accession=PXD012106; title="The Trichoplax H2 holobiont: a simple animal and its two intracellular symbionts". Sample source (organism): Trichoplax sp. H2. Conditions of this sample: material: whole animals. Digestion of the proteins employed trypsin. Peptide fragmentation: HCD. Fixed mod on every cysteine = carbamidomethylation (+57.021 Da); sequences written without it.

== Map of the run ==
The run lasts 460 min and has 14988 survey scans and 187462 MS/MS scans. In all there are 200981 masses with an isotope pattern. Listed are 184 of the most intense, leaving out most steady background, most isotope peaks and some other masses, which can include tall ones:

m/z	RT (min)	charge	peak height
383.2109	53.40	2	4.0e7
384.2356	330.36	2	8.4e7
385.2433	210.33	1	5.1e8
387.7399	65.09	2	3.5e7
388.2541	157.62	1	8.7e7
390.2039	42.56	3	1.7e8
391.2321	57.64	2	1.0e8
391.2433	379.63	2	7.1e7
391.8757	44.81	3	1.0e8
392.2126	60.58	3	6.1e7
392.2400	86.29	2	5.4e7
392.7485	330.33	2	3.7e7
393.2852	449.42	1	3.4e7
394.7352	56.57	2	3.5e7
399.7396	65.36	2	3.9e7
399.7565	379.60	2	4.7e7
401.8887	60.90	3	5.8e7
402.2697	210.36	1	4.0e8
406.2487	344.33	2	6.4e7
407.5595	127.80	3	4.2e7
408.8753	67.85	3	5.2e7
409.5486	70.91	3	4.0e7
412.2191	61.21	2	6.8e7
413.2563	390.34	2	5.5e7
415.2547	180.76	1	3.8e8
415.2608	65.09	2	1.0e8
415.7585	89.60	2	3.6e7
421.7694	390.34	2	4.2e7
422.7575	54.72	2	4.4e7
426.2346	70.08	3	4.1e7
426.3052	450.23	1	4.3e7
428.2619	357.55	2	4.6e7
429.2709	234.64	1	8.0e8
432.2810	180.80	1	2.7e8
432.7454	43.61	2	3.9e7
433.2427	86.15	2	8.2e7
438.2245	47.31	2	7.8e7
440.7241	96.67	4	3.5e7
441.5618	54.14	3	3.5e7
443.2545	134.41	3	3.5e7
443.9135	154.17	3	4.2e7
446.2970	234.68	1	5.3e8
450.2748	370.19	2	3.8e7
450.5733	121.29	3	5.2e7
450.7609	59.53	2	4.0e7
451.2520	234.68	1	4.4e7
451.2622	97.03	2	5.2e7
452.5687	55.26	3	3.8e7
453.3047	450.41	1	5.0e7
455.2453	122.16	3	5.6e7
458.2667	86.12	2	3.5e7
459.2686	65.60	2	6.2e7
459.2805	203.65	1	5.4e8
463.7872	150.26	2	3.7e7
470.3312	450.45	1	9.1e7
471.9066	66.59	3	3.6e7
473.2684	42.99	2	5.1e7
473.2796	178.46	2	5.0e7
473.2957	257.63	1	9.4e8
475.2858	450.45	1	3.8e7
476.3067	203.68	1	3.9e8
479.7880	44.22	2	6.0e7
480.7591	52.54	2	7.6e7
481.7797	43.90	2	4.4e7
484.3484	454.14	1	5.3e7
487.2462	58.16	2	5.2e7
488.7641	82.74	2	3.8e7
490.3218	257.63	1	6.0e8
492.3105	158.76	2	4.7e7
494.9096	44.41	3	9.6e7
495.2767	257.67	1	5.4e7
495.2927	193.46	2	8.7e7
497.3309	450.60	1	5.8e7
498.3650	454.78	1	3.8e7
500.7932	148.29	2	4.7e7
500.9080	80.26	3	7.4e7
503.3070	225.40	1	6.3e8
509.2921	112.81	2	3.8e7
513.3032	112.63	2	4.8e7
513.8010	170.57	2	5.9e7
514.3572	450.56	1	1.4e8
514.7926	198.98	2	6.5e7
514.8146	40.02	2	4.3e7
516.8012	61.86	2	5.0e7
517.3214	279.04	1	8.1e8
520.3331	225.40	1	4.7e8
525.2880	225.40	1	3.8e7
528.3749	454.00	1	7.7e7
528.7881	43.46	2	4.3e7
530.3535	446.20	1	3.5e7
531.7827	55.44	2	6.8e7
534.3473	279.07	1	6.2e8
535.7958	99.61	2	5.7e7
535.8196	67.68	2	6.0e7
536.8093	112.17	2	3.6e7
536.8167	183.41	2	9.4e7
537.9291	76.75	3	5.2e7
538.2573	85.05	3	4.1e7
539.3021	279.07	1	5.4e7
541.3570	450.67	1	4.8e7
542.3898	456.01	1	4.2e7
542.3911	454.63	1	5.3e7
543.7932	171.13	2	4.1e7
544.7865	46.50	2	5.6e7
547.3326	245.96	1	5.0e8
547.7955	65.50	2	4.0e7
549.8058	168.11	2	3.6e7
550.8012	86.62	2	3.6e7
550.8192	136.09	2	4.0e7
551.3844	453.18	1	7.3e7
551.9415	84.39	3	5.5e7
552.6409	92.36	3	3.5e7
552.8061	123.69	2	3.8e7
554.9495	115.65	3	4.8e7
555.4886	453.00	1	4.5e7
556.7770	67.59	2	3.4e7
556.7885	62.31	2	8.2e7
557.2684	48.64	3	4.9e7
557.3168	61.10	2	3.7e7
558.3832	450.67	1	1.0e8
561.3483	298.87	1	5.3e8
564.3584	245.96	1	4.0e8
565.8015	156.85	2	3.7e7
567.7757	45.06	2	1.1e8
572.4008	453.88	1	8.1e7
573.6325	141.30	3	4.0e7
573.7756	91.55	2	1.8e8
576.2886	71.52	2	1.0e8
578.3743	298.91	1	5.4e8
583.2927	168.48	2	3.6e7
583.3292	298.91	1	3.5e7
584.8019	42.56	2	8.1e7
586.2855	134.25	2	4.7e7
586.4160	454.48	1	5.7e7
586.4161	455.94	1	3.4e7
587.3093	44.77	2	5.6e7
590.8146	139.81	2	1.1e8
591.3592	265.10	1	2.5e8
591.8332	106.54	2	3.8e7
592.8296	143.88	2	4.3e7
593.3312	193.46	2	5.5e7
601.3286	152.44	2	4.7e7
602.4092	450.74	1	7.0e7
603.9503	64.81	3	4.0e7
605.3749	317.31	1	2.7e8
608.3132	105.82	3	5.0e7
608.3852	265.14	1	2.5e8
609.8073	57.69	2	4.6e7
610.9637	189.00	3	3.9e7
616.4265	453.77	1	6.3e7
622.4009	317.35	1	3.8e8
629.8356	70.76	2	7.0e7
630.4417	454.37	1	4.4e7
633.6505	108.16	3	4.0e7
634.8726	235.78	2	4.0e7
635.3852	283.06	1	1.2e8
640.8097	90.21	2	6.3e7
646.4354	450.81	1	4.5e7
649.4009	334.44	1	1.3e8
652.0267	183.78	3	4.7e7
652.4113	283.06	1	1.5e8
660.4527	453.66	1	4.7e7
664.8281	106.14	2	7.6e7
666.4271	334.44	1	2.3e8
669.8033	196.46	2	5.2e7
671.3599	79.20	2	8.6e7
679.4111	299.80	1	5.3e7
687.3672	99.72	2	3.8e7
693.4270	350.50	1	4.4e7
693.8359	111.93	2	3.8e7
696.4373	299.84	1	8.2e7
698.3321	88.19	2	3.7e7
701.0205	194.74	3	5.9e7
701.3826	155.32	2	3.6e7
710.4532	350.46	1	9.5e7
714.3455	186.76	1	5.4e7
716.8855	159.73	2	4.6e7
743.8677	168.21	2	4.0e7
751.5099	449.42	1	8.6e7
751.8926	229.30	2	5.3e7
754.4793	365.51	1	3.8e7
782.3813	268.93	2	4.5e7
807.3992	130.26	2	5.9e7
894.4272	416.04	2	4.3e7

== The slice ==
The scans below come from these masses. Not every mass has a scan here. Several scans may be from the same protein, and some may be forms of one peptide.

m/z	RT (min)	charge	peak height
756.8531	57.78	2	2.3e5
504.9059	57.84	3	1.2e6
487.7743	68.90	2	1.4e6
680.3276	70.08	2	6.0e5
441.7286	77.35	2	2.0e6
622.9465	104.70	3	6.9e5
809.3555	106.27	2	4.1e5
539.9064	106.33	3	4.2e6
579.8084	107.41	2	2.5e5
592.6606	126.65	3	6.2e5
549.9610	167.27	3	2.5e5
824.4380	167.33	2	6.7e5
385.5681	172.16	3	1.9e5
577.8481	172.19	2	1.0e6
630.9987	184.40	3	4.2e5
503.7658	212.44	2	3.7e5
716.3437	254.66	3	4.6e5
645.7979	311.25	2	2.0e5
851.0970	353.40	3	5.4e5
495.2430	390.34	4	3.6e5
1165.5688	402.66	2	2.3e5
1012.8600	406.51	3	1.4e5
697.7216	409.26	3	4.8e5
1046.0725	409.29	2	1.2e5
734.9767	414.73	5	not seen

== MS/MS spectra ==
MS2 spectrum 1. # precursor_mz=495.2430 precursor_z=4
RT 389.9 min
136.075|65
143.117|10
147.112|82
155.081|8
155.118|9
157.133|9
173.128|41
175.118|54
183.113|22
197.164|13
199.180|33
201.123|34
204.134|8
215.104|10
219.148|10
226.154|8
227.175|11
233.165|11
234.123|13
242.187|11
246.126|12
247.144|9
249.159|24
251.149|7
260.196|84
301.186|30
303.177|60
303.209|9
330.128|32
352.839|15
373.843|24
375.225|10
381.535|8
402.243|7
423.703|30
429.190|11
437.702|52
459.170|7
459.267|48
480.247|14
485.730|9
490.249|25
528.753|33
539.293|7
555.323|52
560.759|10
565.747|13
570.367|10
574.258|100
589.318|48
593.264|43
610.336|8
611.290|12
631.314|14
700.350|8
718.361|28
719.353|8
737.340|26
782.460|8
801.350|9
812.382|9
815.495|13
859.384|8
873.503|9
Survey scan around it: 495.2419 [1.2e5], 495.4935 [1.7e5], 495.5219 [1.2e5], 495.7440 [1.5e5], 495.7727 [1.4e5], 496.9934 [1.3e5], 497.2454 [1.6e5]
Putative IDs:
  KPEGGMHHICIEVDDIK 0.99
Source protein: Methylmalonyl-CoA epimerase, mitochondrial (TRIADDRAFT_54362, B3RRT7, Trichoplax adhaerens)
Interpreted peaks: 147.112 [y1], 260.196 [y2], 375.225 [y3], 490.249 [y4], 589.318 [y5], 718.361 [y6], 812.382 [y14 2+], 226.154 [b2], 737.340 [b7], 437.702 [b8 2+], 574.258 [b10 2+], 611.290 [b16 3+], 242.187 [y2-H2O], 700.350 [y6-H2O], 429.190 [b8-NH3 2+], 485.730 [b9-NH3 2+], 565.747 [b10-NH3 2+], 330.128 [internal VDD], 459.170 [internal EVDD]

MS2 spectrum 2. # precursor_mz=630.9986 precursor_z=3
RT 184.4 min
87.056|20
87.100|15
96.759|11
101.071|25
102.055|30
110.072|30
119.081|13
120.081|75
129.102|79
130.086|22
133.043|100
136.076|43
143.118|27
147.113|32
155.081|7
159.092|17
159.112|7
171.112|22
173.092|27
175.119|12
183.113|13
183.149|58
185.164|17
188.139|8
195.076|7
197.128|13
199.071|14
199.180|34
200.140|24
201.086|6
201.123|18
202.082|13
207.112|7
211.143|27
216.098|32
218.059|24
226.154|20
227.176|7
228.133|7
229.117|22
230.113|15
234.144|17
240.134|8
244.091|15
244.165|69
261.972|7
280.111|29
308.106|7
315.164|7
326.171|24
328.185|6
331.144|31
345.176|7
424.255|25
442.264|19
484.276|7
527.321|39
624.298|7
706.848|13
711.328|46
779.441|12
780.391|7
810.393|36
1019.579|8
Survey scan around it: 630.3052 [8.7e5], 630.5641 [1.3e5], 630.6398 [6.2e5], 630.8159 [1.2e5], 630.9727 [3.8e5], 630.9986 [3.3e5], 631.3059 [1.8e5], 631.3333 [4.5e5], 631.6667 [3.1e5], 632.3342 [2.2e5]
Putative IDs:
  AKDLVPIDTQVSFNESK 0.99
Source protein: PX domain-containing protein (TRIADDRAFT_21611, B3RPT3, Trichoplax adhaerens)
Interpreted peaks: 147.113 [y1], 234.144 [y2], 624.298 [y5], 711.328 [y6], 810.393 [y7], 200.140 [b2], 315.164 [b3], 527.321 [b5], 129.102 [y1-H2O], 130.086 [y1-NH3], 345.176 [y3-H2O], 173.092 [y3-H2O 2+], 230.113 [y4-H2O 2+], 780.391 [y14-NH3 2+], 183.113 [b2-NH3], 326.171 [internal PID], 328.185 [internal DLV], 87.056 [immonium N], 101.071 [immonium Q], 102.055 [immonium E], 120.081 [immonium F]

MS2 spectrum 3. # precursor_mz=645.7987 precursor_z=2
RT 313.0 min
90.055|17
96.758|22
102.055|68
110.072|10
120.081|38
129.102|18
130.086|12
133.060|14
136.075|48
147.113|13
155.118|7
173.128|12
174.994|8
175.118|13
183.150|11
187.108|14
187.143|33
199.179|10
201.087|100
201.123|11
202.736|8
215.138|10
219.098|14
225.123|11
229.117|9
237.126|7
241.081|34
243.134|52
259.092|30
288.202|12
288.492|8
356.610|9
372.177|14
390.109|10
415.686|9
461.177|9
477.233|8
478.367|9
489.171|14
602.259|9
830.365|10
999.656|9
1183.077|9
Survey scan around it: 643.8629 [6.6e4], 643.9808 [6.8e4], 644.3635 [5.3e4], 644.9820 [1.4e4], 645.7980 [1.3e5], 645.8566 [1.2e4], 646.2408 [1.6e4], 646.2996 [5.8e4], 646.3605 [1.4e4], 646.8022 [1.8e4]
Putative IDs:
  DCGGVLVELEEA 0.90
Source protein: Methylmalonyl-CoA epimerase, mitochondrial (TRIADDRAFT_54362, B3RRT7, Trichoplax adhaerens)
Interpreted peaks: 90.055 [y1], 219.098 [y2], 390.109 [b4], 489.171 [b5], 602.259 [b6], 830.365 [b8], 201.087 [y2-H2O], 372.177 [internal ELE], 102.055 [immonium E]

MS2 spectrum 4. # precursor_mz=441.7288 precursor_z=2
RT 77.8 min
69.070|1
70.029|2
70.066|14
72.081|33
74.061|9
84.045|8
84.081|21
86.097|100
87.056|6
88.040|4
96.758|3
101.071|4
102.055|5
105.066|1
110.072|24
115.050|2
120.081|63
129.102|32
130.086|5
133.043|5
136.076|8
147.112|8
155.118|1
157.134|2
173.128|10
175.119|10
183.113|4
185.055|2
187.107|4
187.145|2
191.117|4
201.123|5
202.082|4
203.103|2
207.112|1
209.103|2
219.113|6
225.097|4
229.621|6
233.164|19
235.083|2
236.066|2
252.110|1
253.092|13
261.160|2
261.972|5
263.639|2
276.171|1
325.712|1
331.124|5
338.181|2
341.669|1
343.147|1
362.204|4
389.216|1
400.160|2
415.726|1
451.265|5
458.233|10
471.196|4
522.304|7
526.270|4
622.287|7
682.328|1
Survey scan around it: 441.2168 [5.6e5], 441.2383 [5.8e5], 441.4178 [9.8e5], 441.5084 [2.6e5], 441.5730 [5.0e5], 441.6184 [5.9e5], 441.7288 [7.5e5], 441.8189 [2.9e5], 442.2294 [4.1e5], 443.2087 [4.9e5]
Putative IDs:
  LSCALYR 0.95
Source protein: Laminin G domain-containing protein (TRIADDRAFT_5406, B3S8J9, Trichoplax adhaerens)
Interpreted peaks: 175.119 [y1], 338.181 [y2], 451.265 [y3], 522.304 [y4], 682.328 [y5], 341.669 [y5 2+], 201.123 [b2], 183.113 [b2-H2O], 343.147 [b3-H2O], 173.128 [a2], 86.097 [immonium L/I], 133.043 [immonium C(cam)], 136.076 [immonium Y]

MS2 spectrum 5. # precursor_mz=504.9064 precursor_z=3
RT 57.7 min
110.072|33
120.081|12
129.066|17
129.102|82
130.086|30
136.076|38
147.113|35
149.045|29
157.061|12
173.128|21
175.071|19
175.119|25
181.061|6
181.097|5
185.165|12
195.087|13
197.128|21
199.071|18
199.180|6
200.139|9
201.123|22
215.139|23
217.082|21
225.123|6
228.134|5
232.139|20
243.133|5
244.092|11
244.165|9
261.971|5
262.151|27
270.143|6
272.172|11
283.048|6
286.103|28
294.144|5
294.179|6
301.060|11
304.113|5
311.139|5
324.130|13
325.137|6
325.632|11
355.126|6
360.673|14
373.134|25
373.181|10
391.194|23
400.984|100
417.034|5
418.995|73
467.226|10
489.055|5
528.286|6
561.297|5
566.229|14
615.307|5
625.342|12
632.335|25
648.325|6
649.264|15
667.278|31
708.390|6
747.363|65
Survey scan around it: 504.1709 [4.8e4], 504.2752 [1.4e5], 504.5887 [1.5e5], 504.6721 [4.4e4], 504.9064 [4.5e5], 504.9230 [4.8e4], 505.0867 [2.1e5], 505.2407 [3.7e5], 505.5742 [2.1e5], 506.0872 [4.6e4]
Putative IDs:
  GHEAGNTVDQLESR 0.99
Source protein: PX domain-containing protein (TRIADDRAFT_21611, B3RPT3, Trichoplax adhaerens)
Interpreted peaks: 175.119 [y1], 262.151 [y2], 391.194 [y3], 632.335 [y5], 747.363 [y6], 195.087 [b2], 324.130 [b3], 566.229 [b6], 667.278 [b7], 373.181 [y3-H2O], 615.307 [y5-NH3], 649.264 [b7-H2O], 325.137 [b7-H2O 2+], 325.632 [b7-NH3 2+], 110.072 [immonium H]

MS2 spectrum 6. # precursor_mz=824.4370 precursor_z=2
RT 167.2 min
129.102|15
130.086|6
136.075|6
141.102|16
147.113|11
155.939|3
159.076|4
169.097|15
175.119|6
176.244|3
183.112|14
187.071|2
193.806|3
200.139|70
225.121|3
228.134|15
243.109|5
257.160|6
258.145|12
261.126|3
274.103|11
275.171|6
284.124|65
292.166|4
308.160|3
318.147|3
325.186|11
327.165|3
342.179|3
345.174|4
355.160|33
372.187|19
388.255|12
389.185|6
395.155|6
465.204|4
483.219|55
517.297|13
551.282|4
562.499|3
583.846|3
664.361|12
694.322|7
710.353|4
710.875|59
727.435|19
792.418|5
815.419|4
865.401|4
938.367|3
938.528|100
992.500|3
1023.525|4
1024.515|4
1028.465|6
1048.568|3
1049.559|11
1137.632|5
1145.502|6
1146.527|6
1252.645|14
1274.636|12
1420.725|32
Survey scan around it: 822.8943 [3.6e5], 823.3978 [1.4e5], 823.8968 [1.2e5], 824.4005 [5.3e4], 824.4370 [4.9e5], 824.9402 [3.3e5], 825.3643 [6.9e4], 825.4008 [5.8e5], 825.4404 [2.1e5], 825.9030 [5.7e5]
Putative IDs:
  NLPADAQPNPIEIQK 0.99
Source protein: Uncharacterized protein (TRIADDRAFT_56411, B3RY22, Trichoplax adhaerens)
Interpreted peaks: 147.113 [y1], 275.171 [y2], 388.255 [y3], 517.297 [y4], 727.435 [y6], 938.528 [y8], 1137.632 [y10], 1252.645 [y11], 710.875 [y13 2+], 228.134 [b2], 325.186 [b3], 129.102 [y1-H2O], 130.086 [y1-NH3], 257.160 [y2-H2O], 258.145 [y2-NH3], 1048.568 [y9-H2O], 1049.559 [y9-NH3], 308.160 [b3-NH3], 200.139 [a2], 141.102 [internal PA-CO], 159.076 [internal AD-CO], 169.097 [internal PA], 187.071 [internal AD], 284.124 [internal PAD], 355.160 [internal PADA], 483.219 [internal PADAQ], 551.282 [internal PNPIE]

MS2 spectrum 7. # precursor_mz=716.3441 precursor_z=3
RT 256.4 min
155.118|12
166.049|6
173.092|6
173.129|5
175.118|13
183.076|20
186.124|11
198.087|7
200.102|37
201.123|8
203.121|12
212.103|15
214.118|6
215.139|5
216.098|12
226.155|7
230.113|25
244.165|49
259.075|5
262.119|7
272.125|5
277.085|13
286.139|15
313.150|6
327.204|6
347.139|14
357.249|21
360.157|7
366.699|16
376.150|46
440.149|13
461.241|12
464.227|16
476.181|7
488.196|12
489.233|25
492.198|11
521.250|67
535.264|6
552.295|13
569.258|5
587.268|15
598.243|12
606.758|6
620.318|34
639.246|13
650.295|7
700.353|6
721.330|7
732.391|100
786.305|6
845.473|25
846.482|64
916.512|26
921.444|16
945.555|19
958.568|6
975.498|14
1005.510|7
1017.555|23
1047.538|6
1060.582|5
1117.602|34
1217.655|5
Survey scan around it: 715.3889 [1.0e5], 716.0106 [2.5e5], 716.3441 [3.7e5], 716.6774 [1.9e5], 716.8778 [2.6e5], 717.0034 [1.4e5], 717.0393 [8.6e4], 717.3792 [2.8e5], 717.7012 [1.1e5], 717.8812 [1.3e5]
Putative IDs: unknown
Some peaks fit a peptide that may have been co-isolated: SDIGDVILVGGMTR/2 at m/z 716.88, with 175.118 [y1], 464.227 [y4], 488.196 [b5], 521.250 [y5], 587.268 [b6], 620.318 [y6], 700.353 [b7], 846.482 [y8], 945.555 [y9], 1060.582 [y10], 1117.602 [y11]

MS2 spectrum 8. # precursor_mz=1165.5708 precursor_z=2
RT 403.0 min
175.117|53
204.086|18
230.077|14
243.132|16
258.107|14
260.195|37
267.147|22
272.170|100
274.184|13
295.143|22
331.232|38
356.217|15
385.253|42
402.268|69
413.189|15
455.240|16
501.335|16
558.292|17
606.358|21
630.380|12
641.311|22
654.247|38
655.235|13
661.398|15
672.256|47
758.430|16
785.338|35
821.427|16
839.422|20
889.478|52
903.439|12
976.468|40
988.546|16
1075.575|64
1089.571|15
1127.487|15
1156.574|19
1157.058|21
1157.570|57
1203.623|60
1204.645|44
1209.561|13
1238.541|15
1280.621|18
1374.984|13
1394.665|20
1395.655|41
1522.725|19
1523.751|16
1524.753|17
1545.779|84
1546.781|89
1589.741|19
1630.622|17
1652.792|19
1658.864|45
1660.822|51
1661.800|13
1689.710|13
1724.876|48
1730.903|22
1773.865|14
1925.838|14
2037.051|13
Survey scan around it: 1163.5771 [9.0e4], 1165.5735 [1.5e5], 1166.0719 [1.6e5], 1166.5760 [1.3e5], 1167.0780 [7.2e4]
Putative IDs: unknown

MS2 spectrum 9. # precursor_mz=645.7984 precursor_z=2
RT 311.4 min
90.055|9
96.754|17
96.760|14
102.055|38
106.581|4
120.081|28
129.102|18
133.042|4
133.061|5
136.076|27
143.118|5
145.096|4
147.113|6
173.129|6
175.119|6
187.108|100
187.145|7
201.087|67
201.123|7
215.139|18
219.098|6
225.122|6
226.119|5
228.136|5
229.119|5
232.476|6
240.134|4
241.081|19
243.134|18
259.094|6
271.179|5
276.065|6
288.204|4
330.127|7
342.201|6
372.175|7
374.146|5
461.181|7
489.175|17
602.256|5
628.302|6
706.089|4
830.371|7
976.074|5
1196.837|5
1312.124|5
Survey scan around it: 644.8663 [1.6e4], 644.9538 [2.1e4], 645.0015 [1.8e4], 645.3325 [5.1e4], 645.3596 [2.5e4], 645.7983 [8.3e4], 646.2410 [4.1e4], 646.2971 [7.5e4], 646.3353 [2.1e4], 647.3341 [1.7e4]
Same precursor as scan 3, but 2 min earlier. The peaks in common include scan 3's b5, b6, b8, y1 and y2.
Putative IDs:
  DCGGVLVELEEA 0.90
Source protein: Methylmalonyl-CoA epimerase, mitochondrial (TRIADDRAFT_54362, B3RRT7, Trichoplax adhaerens)
Interpreted peaks: 90.055 [y1], 219.098 [y2], 276.065 [b2], 489.175 [b5], 602.256 [b6], 830.371 [b8], 201.087 [y2-H2O], 330.127 [y3-H2O], 461.181 [a5], 342.201 [internal LVE], 372.175 [internal ELE], 374.146 [internal CGGV], 102.055 [immonium E], 133.042 [immonium C(cam)]

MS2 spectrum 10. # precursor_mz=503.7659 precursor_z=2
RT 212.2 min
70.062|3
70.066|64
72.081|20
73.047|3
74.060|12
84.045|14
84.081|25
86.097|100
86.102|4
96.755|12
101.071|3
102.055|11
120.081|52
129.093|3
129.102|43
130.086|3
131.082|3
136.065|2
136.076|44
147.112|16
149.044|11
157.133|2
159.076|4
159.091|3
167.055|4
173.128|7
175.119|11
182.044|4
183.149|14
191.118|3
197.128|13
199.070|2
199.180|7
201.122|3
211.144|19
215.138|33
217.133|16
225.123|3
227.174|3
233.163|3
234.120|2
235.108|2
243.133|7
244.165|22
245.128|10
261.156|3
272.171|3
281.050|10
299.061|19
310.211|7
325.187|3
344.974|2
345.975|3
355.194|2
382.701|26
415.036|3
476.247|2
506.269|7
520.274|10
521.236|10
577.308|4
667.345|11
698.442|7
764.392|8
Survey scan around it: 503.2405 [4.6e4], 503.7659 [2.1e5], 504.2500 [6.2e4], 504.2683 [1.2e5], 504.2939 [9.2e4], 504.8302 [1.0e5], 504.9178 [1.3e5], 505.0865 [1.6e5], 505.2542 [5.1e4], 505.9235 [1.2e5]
Putative IDs:
  ELPFFEPK 0.70
Source protein: Trafficking protein particle complex subunit (TRIADDRAFT_32756, B3SBN1, Trichoplax adhaerens), if the peptide is right
Interpreted peaks: 147.112 [y1], 244.165 [y2], 520.274 [y4], 667.345 [y5], 764.392 [y6], 382.701 [y6 2+], 243.133 [b2], 129.102 [y1-H2O], 130.086 [y1-NH3], 355.194 [y3-H2O], 225.123 [b2-H2O], 102.055 [a1], 215.138 [a2], 183.149 [internal LP-CO], 211.144 [internal LP], 217.133 [internal PF-CO], 245.128 [internal PF], 521.236 [internal PFFE], 70.066 [immonium P], 84.045 [immonium E-H2O], 84.081 [immonium K-NH3], 86.097 [immonium L/I], 120.081 [immonium F]

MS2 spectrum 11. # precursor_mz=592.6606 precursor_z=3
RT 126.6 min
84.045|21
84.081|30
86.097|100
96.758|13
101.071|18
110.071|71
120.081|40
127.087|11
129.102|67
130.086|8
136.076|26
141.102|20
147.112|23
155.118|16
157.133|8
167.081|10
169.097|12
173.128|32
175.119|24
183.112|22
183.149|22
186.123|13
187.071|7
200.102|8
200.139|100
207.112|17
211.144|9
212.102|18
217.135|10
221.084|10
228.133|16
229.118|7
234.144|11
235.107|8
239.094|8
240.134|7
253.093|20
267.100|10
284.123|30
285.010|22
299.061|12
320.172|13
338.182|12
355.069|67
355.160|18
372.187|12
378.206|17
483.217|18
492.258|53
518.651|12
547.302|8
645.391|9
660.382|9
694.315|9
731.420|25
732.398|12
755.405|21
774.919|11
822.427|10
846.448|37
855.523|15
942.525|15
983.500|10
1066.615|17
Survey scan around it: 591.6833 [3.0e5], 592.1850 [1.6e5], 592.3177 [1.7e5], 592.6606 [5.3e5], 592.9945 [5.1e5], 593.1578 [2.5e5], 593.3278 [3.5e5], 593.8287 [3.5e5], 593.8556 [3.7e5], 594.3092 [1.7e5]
Compared with scan 6, the neutral mass is about 128.10 Da heavier. Recurring here: that scan's b2 and y1. Shifted by that mass, divided by the ion's charge: that scan's y4 to 645.391 (y5 here), y6 to 855.523 (y7 here), y8 to 1066.615 (y9 here), y13 2+ to 774.919 (y14 2+ here).
Putative IDs:
  NLPADAQPNPIEIQKK 0.90
Source protein: Uncharacterized protein (TRIADDRAFT_56411, B3RY22, Trichoplax adhaerens)
Interpreted peaks: 147.112 [y1], 645.391 [y5], 855.523 [y7], 1066.615 [y9], 774.919 [y14 2+], 228.133 [b2], 129.102 [y1-H2O], 130.086 [y1-NH3], 200.139 [a2], 284.123 [internal PAD], 355.160 [internal PADA], 483.217 [internal PADAQ], 84.045 [immonium E-H2O], 84.081 [immonium K-NH3], 86.097 [immonium L/I], 101.071 [immonium Q]

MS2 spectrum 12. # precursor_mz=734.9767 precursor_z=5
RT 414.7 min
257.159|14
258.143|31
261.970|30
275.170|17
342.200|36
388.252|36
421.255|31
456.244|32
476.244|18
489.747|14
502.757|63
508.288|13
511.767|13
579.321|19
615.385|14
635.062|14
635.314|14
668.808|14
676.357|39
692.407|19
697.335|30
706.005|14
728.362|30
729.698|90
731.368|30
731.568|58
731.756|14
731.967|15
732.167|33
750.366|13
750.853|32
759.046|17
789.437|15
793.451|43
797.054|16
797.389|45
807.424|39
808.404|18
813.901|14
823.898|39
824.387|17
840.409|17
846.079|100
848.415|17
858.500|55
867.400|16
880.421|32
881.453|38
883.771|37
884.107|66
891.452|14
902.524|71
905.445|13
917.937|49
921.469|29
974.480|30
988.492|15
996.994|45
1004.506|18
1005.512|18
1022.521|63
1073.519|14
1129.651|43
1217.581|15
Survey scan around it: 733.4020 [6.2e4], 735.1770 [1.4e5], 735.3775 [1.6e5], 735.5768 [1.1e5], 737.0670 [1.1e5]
Putative IDs:
  LGIHSAIDNTIFDKEIEKFTDECINEHIIQK 0.99
Source protein: Pseudouridylate synthase 1 homolog (TRIADDRAFT_57795, B3S1D9, Trichoplax adhaerens)
Interpreted peaks: 275.170 [y2], 388.252 [y3], 750.366 [y12 2+], 823.898 [y13 2+], 635.314 [y15 3+], 1073.519 [y17 2+], 797.054 [y19 3+], 846.079 [y20 3+], 883.771 [y21 3+], 421.255 [b4], 508.288 [b5], 579.321 [b6], 692.407 [b7], 807.424 [b8], 921.469 [b9], 1022.521 [b10], 511.767 [b10 2+], 257.159 [y2-H2O], 258.143 [y2-NH3], 1004.506 [b10-H2O], 1005.512 [b10-NH3], 502.757 [b10-H2O 2+], 731.368 [precursor-H2O 5+], 731.568 [precursor-NH3 5+], 476.244 [internal NTIF], 884.107 [y21 3+ iso1]

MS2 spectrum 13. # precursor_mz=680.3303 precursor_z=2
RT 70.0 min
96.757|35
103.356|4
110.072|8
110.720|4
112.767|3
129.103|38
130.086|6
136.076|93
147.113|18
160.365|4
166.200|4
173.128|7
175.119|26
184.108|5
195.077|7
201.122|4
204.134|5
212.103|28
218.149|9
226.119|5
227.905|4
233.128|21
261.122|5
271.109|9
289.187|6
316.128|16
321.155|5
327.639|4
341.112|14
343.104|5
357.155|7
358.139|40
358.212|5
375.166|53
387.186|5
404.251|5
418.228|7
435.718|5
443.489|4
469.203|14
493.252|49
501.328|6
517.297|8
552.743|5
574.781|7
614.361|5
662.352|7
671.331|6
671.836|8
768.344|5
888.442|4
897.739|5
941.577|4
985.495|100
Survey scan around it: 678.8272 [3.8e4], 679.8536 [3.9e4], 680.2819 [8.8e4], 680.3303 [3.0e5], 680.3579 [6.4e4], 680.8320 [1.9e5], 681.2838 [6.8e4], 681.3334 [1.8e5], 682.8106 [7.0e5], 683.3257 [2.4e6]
Putative IDs:
  NPYPQQDVEAAK 0.99
Source protein: Uncharacterized protein (TRIADDRAFT_56411, B3RY22, Trichoplax adhaerens)
Interpreted peaks: 147.113 [y1], 218.149 [y2], 289.187 [y3], 418.228 [y4], 517.297 [y5], 888.442 [y8], 985.495 [y9], 493.252 [y9 2+], 574.781 [y10 2+], 212.103 [b2], 375.166 [b3], 129.103 [y1-H2O], 130.086 [y1-NH3], 201.122 [y2-NH3], 435.718 [y8-H2O 2+], 195.077 [b2-NH3], 357.155 [b3-H2O], 358.139 [b3-NH3], 184.108 [a2], 671.331 [precursor-H2O 2+], 226.119 [internal PQ], 233.128 [internal PY-CO], 261.122 [internal PY], 469.203 [internal PQQD], 136.076 [immonium Y], 671.836 [precursor-H2O 2+ iso1]

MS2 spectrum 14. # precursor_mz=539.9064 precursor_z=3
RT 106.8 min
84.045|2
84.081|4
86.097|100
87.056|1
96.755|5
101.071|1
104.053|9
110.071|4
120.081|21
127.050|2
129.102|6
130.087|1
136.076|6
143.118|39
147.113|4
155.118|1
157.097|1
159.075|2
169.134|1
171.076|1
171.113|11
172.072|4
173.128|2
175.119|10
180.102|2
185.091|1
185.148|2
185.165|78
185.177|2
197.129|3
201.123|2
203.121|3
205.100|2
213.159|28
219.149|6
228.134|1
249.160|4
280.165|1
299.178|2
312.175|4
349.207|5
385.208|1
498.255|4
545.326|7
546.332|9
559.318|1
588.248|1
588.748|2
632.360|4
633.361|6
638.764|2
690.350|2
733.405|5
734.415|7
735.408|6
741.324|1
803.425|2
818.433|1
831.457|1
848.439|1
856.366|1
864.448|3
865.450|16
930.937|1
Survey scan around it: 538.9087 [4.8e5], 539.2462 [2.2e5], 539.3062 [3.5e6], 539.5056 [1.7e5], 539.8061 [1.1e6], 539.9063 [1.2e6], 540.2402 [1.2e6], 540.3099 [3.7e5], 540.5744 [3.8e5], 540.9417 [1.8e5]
Putative IDs:
  AVGNTGFDDNEWHR 0.99
Source protein: Laminin G domain-containing protein (TRIADDRAFT_5406, B3S8J9, Trichoplax adhaerens)
Interpreted peaks: 175.119 [y1], 312.175 [y2], 498.255 [y3], 856.366 [y6], 588.248 [y9 2+], 638.764 [y10 2+], 171.113 [b2], 228.134 [b3], 143.118 [a2], 84.045 [immonium E-H2O], 87.056 [immonium N], 110.071 [immonium H], 120.081 [immonium F], 588.748 [y9 2+ iso1]
Probable second peptide in the scan: IVMTSPVTTK/2 at m/z 538.81, with 147.113 [y1], 213.159 [b2], 349.207 [y3], 545.326 [y5], 632.360 [y6], 733.405 [y7], 864.448 [y8]

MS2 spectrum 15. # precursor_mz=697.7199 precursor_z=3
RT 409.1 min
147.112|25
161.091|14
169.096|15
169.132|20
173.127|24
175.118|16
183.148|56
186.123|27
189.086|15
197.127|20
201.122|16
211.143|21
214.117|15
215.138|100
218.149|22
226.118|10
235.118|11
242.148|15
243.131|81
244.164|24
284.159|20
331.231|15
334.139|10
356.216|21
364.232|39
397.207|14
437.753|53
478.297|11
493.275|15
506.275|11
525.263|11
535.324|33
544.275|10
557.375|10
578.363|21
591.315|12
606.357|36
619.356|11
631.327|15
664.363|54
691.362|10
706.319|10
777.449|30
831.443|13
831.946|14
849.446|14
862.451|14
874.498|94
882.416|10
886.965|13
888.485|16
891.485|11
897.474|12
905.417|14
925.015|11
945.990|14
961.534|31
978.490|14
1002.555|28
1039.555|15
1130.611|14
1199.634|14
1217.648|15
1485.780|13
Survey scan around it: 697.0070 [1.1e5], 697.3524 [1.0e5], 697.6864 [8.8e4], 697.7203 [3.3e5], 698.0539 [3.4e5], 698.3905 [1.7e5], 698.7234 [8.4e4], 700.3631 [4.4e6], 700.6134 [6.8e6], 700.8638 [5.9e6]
Putative IDs:
  IELLHPLGEQSPIEGFLAK 0.99
Source protein: Methylmalonyl-CoA epimerase, mitochondrial (TRIADDRAFT_54362, B3RRT7, Trichoplax adhaerens)
Interpreted peaks: 147.112 [y1], 218.149 [y2], 331.231 [y3], 478.297 [y4], 535.324 [y5], 664.363 [y6], 777.449 [y7], 874.498 [y8], 437.753 [y8 2+], 961.534 [y9], 1485.780 [y14], 925.015 [y17 2+], 243.131 [b2], 356.216 [b3], 606.357 [b5], 1002.555 [b9], 1130.611 [b10], 1217.648 [b11], 201.122 [y2-NH3], 1199.634 [b11-H2O], 215.138 [a2], 578.363 [a5], 183.148 [internal PL-CO], 211.143 [internal PL], 235.118 [internal HP], 334.139 [internal EGF], 364.232 [internal LLH], 397.207 [internal PLGE], 493.275 [internal ELLH], 525.263 [internal PLGEQ], 544.275 [internal PIEGF]

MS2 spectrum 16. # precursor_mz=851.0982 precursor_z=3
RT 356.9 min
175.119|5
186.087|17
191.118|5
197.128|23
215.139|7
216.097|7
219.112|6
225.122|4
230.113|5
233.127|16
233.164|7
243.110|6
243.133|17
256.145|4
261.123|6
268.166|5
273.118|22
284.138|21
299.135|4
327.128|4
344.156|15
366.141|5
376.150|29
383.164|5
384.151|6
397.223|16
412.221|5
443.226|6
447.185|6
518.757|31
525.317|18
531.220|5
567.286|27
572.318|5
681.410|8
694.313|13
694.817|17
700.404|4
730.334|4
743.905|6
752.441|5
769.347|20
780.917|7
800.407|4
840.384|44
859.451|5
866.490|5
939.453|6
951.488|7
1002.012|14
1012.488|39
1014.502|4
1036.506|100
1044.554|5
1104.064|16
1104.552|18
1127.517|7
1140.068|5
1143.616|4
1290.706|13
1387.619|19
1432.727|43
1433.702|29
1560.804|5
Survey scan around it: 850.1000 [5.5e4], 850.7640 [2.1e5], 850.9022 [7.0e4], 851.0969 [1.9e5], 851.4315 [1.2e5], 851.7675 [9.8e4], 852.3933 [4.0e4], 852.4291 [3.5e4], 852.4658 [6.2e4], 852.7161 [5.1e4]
Putative IDs:
  SANAGFTNAGVKPWLPVASDYQTR isolated at M+1 0.90
Source protein: Glycosyl hydrolase family 13 catalytic domain-containing protein (TRIADDRAFT_52838, B3RKN9, Trichoplax adhaerens)
Interpreted peaks: 175.119 [y1], 567.286 [y4], 769.347 [y6], 840.384 [y7], 939.453 [y8], 1036.506 [y9], 518.757 [y9 2+], 1432.727 [y12], 1560.804 [y13], 780.917 [y13 2+], 951.488 [y17 2+], 1002.012 [y18 2+], 1104.064 [y20 2+], 273.118 [b3], 344.156 [b4], 327.128 [b4-NH3], 383.164 [b5-H2O], 384.151 [b5-NH3], 531.220 [b6-NH3], 186.087 [internal AN], 197.128 [internal PV], 216.097 [internal TN], 230.113 [internal QT], 243.110 [internal NAG], 256.145 [internal PW-CO], 268.166 [internal PVA], 284.138 [internal PW], 397.223 [internal PWL], 525.317 [internal KPWL]

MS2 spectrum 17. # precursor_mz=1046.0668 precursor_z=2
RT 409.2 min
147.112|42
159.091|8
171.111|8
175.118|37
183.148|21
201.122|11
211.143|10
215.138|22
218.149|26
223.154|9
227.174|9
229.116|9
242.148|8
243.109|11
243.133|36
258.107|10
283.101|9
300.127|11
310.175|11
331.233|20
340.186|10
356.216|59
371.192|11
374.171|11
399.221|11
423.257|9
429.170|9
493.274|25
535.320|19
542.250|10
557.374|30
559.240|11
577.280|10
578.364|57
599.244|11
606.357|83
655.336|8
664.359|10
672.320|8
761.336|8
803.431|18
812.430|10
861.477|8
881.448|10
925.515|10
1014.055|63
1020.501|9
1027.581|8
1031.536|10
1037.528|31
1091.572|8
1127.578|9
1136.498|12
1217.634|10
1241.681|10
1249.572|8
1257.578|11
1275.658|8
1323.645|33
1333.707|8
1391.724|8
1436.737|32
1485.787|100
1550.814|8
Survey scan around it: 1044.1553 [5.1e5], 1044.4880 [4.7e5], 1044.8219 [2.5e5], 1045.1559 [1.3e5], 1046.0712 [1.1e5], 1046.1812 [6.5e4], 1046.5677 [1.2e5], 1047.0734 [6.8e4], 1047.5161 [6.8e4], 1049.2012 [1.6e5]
The same neutral mass as scan 15, in a different charge state and at about the same time. Shared peaks include that scan's b5, b11, y1, y2, y3, y5, y6 and y14.
Putative IDs:
  IELLHPLGEQSPIEGFLAK 0.90
Source protein: Methylmalonyl-CoA epimerase, mitochondrial (TRIADDRAFT_54362, B3RRT7, Trichoplax adhaerens)
Interpreted peaks: 147.112 [y1], 218.149 [y2], 331.233 [y3], 535.320 [y5], 664.359 [y6], 1275.658 [y12], 1485.787 [y14], 243.133 [b2], 356.216 [b3], 606.357 [b5], 1217.634 [b11], 201.122 [y2-NH3], 215.138 [a2], 578.364 [a5], 340.186 [internal PIE], 493.274 [internal ELLH]

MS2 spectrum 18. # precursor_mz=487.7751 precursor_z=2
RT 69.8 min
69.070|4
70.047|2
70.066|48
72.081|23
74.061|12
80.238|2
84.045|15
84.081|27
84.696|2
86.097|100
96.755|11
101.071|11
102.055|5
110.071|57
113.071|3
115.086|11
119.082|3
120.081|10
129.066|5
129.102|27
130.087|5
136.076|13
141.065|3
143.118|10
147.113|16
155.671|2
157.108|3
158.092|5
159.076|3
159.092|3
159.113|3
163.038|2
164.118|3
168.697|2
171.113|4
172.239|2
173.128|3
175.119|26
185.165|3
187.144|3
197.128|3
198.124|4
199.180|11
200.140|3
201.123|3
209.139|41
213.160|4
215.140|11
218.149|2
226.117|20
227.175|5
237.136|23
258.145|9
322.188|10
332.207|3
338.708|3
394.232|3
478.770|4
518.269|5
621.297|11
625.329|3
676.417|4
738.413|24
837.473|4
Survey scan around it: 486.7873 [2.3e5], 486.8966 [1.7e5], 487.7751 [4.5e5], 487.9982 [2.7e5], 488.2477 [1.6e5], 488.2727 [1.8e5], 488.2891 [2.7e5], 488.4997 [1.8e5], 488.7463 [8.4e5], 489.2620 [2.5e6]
Putative IDs:
  HVITFTTR 0.55
Source protein: Laminin G domain-containing protein (TRIADDRAFT_5406, B3S8J9, Trichoplax adhaerens), if the peptide is right
Interpreted peaks: 175.119 [y1], 625.329 [y5], 738.413 [y6], 837.473 [y7], 237.136 [b2], 157.108 [y1-H2O], 158.092 [y1-NH3], 332.207 [b3-H2O], 209.139 [a2], 478.770 [precursor-H2O 2+], 185.165 [internal VI-CO], 187.144 [internal IT-CO], 197.128 [internal IT-H2O], 213.160 [internal VI], 215.140 [internal IT], 72.081 [immonium V], 74.061 [immonium T], 86.097 [immonium L/I], 110.071 [immonium H], 120.081 [immonium F]

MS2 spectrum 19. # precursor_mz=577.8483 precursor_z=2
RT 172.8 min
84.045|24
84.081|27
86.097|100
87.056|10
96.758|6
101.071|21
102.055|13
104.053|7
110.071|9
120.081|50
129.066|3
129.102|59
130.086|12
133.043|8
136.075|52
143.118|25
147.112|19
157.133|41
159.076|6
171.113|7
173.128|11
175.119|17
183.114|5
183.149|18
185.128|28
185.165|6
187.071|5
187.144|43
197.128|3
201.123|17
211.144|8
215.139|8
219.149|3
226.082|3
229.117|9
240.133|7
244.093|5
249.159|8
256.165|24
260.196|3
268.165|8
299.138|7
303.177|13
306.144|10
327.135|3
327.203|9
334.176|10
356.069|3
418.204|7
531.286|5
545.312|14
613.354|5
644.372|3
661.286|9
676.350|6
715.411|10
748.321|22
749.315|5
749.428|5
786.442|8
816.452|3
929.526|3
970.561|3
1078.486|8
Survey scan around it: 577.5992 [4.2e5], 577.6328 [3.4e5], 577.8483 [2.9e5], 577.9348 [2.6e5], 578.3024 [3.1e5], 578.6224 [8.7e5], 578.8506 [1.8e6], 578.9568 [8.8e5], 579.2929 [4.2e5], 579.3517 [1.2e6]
Putative IDs:
  ALALAALAQQGK 0.99
Source protein: PX domain-containing protein (TRIADDRAFT_21611, B3RPT3, Trichoplax adhaerens)
Interpreted peaks: 147.112 [y1], 531.286 [y5], 644.372 [y6], 715.411 [y7], 786.442 [y8], 970.561 [y10], 185.128 [b2], 256.165 [b3], 129.102 [y1-H2O], 130.086 [y1-NH3], 157.133 [a2], 327.203 [internal ALAA], 84.045 [immonium Q-NH3], 84.081 [immonium K-NH3], 86.097 [immonium L/I], 101.071 [immonium Q]
Probable second peptide in the scan: GIYYLGCGVSGGEDGAR/3 at m/z 577.60, with 171.113 [b2], 175.119 [y1], 303.177 [y3], 334.176 [b3], 418.204 [y4], 661.286 [y7], 748.321 [y8]

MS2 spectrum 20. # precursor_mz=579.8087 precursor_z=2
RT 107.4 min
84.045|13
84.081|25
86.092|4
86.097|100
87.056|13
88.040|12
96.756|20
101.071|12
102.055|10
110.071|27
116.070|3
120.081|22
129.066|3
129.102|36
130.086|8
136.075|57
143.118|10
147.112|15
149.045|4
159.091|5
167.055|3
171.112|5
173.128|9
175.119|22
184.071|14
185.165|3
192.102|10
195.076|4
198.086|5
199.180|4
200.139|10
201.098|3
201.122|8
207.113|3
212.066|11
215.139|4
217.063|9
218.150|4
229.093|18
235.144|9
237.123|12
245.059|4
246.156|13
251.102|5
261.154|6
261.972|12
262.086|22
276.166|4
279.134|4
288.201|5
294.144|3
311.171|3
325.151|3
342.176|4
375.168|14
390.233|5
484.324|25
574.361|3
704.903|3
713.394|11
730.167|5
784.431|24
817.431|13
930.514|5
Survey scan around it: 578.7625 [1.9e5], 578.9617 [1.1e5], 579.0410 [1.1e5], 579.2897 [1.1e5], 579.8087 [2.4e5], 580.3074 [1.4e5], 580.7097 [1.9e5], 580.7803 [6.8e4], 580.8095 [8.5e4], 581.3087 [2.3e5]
Putative IDs:
  NNLDQALTAAK 0.99
Source protein: Calponin-homology (CH) domain-containing protein (TRIADDRAFT_58289, B3S1H1, Trichoplax adhaerens)
Interpreted peaks: 147.112 [y1], 218.150 [y2], 390.233 [y4], 574.361 [y6], 817.431 [y8], 930.514 [y9], 229.093 [b2], 342.176 [b3], 129.102 [y1-H2O], 130.086 [y1-NH3], 200.139 [y2-H2O], 201.122 [y2-NH3], 212.066 [b2-NH3], 325.151 [b3-NH3], 87.056 [a1], 201.098 [a2], 84.045 [immonium Q-NH3], 84.081 [immonium K-NH3], 86.097 [immonium L/I], 88.040 [immonium D], 101.071 [immonium Q]

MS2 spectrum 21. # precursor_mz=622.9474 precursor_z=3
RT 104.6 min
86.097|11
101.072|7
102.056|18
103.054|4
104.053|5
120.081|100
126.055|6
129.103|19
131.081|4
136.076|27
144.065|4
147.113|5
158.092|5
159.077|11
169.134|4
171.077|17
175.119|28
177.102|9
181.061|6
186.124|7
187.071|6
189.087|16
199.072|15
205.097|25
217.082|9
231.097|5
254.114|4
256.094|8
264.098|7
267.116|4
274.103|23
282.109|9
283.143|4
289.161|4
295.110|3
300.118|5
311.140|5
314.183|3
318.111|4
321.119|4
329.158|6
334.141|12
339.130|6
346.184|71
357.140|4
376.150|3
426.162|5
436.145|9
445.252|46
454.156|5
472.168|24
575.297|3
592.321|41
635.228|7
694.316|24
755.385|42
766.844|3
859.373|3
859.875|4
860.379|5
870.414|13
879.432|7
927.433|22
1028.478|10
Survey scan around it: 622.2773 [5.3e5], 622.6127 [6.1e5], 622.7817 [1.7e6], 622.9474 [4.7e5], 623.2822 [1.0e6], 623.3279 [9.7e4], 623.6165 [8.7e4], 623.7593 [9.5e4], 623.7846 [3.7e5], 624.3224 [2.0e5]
Putative IDs: no reliable match
Some peaks fit a peptide that may have been co-isolated: ESTGDYFVGNR/2 at m/z 622.78, with 175.119 [y1], 217.082 [b2], 289.161 [y2], 346.184 [y3], 445.252 [y4], 592.321 [y5], 755.385 [y6], 870.414 [y7], 927.433 [y8], 1028.478 [y9]

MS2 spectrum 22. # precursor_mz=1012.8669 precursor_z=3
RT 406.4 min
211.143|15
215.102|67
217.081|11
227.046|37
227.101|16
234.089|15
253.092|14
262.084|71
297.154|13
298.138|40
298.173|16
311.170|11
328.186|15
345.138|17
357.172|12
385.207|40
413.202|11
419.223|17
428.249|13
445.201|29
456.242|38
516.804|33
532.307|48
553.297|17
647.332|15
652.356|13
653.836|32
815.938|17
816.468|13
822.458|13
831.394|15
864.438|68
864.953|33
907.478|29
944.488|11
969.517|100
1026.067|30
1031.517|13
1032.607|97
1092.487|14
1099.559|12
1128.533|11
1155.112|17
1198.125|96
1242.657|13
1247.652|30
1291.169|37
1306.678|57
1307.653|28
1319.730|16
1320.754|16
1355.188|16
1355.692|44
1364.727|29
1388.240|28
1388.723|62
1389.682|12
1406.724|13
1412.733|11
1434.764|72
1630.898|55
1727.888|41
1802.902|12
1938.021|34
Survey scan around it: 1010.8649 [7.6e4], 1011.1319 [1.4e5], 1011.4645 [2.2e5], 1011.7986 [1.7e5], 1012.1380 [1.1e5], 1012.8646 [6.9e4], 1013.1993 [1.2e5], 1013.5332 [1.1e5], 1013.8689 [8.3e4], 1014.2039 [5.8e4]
Putative IDs:
  DVLGASVSEQLPLPEHGVTTVFIDLGNTK 0.99
Source protein: Methylmalonyl-CoA epimerase, mitochondrial (TRIADDRAFT_54362, B3RRT7, Trichoplax adhaerens)
Interpreted peaks: 419.223 [y4], 532.307 [y5], 647.332 [y6], 907.478 [y8], 1364.727 [y13], 1727.888 [y16], 864.438 [y16 2+], 1938.021 [y18], 969.517 [y18 2+], 1026.067 [y19 2+], 1198.125 [y22 2+], 1247.652 [y23 2+], 1291.169 [y24 2+], 1355.188 [y26 2+], 215.102 [b2], 328.186 [b3], 385.207 [b4], 456.242 [b5], 1099.559 [b11], 1388.723 [b14-H2O], 428.249 [a5], 211.143 [internal LP], 217.081 [internal SE], 227.101 [internal PE], 345.138 [internal SEQ], 1355.692 [y26 2+ iso1]

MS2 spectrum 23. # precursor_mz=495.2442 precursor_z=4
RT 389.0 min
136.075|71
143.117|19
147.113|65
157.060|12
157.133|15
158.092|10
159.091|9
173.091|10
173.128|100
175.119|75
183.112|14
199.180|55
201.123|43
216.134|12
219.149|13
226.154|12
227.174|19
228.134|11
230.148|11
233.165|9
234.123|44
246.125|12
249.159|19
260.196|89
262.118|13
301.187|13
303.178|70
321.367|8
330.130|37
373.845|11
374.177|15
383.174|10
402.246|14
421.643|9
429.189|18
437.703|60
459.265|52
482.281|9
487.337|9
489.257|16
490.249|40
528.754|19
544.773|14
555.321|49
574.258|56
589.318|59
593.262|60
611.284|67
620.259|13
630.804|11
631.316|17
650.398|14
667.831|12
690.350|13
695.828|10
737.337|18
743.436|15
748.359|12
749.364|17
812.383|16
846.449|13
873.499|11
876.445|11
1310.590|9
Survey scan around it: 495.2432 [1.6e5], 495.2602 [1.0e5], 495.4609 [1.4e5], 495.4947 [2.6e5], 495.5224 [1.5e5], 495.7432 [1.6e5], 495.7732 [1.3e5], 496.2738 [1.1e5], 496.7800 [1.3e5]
The same precursor as scan 1. Shared peaks include that scan's b8 2+, b10 2+, b16 3+, y1, y2, y4, y5 and y14 2+.
Putative IDs:
  KPEGGMHHICIEVDDIK 0.99
Source protein: Methylmalonyl-CoA epimerase, mitochondrial (TRIADDRAFT_54362, B3RRT7, Trichoplax adhaerens)
Interpreted peaks: 147.113 [y1], 260.196 [y2], 490.249 [y4], 589.318 [y5], 812.383 [y14 2+], 226.154 [b2], 737.337 [b7], 437.703 [b8 2+], 574.258 [b10 2+], 383.174 [b10 3+], 630.804 [b11 2+], 611.284 [b16 3+], 429.189 [b8-NH3 2+], 330.130 [internal VDD]

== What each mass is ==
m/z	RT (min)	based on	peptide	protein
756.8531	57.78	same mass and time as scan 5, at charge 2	GHEAGNTVDQLESR	PX domain-containing protein (B3RPT3)
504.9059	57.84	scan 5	GHEAGNTVDQLESR	PX domain-containing protein (B3RPT3)
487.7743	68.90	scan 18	HVITFTTR (uncertain)	Laminin G domain-containing protein (B3S8J9), if the peptide is right
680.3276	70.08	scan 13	NPYPQQDVEAAK	Uncharacterized protein (B3RY22)
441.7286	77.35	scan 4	LSCALYR	Laminin G domain-containing protein (B3S8J9)
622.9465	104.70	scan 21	no label	-
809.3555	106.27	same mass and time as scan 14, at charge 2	AVGNTGFDDNEWHR	Laminin G domain-containing protein (B3S8J9)
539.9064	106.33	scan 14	AVGNTGFDDNEWHR	Laminin G domain-containing protein (B3S8J9)
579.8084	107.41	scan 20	NNLDQALTAAK	Calponin-homology (CH) domain-containing protein (B3S1H1)
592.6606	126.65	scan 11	NLPADAQPNPIEIQKK	Uncharacterized protein (B3RY22)
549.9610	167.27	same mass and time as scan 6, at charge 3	NLPADAQPNPIEIQK	Uncharacterized protein (B3RY22)
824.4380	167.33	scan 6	NLPADAQPNPIEIQK	Uncharacterized protein (B3RY22)
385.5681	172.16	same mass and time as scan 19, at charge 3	ALALAALAQQGK	PX domain-containing protein (B3RPT3)
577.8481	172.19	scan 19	ALALAALAQQGK	PX domain-containing protein (B3RPT3)
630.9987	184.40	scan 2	AKDLVPIDTQVSFNESK	PX domain-containing protein (B3RPT3)
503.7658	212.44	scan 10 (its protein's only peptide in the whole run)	ELPFFEPK (uncertain)	Trafficking protein particle complex subunit (B3SBN1), if the peptide is right (rests on one peptide)
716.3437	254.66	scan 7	no label	-
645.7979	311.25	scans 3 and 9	DCGGVLVELEEA	Methylmalonyl-CoA epimerase, mitochondrial (B3RRT7)
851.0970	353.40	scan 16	SANAGFTNAGVKPWLPVASDYQTR isolated at M+1	Glycosyl hydrolase family 13 catalytic domain-containing protein (B3RKN9)
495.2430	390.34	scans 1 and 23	KPEGGMHHICIEVDDIK	Methylmalonyl-CoA epimerase, mitochondrial (B3RRT7)
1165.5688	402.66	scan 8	no label	-
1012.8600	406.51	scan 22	DVLGASVSEQLPLPEHGVTTVFIDLGNTK	Methylmalonyl-CoA epimerase, mitochondrial (B3RRT7)
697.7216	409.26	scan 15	IELLHPLGEQSPIEGFLAK	Methylmalonyl-CoA epimerase, mitochondrial (B3RRT7)
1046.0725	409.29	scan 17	IELLHPLGEQSPIEGFLAK	Methylmalonyl-CoA epimerase, mitochondrial (B3RRT7)
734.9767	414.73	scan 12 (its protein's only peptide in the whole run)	LGIHSAIDNTIFDKEIEKFTDECINEHIIQK	Pseudouridylate synthase 1 homolog (B3S1D9) (rests on one peptide)

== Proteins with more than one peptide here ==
- Scans 1, 3, 9, 15, 17, 22 and 23: 4 peptides of Methylmalonyl-CoA epimerase, mitochondrial (TRIADDRAFT_54362, B3RRT7, Trichoplax adhaerens). These scans cover residues 64-128 and 162-173 of its 173 residues.
- Scans 2, 5 and 19: 3 peptides of PX domain-containing protein (TRIADDRAFT_21611, B3RPT3, Trichoplax adhaerens). These scans cover residues 71-82, 263-279 and 420-433 of its 492 residues.
- Scans 4 and 14: 2 peptides of Laminin G domain-containing protein (TRIADDRAFT_5406, B3S8J9, Trichoplax adhaerens). These scans cover residues 208-221 and 224-230 of its 245 residues. Scan 18 may belong here too.
- Scans 6, 11 and 13: 3 peptides of Uncharacterized protein (TRIADDRAFT_56411, B3RY22, Trichoplax adhaerens). These scans cover residues 32-43 and 63-78 of its 415 residues.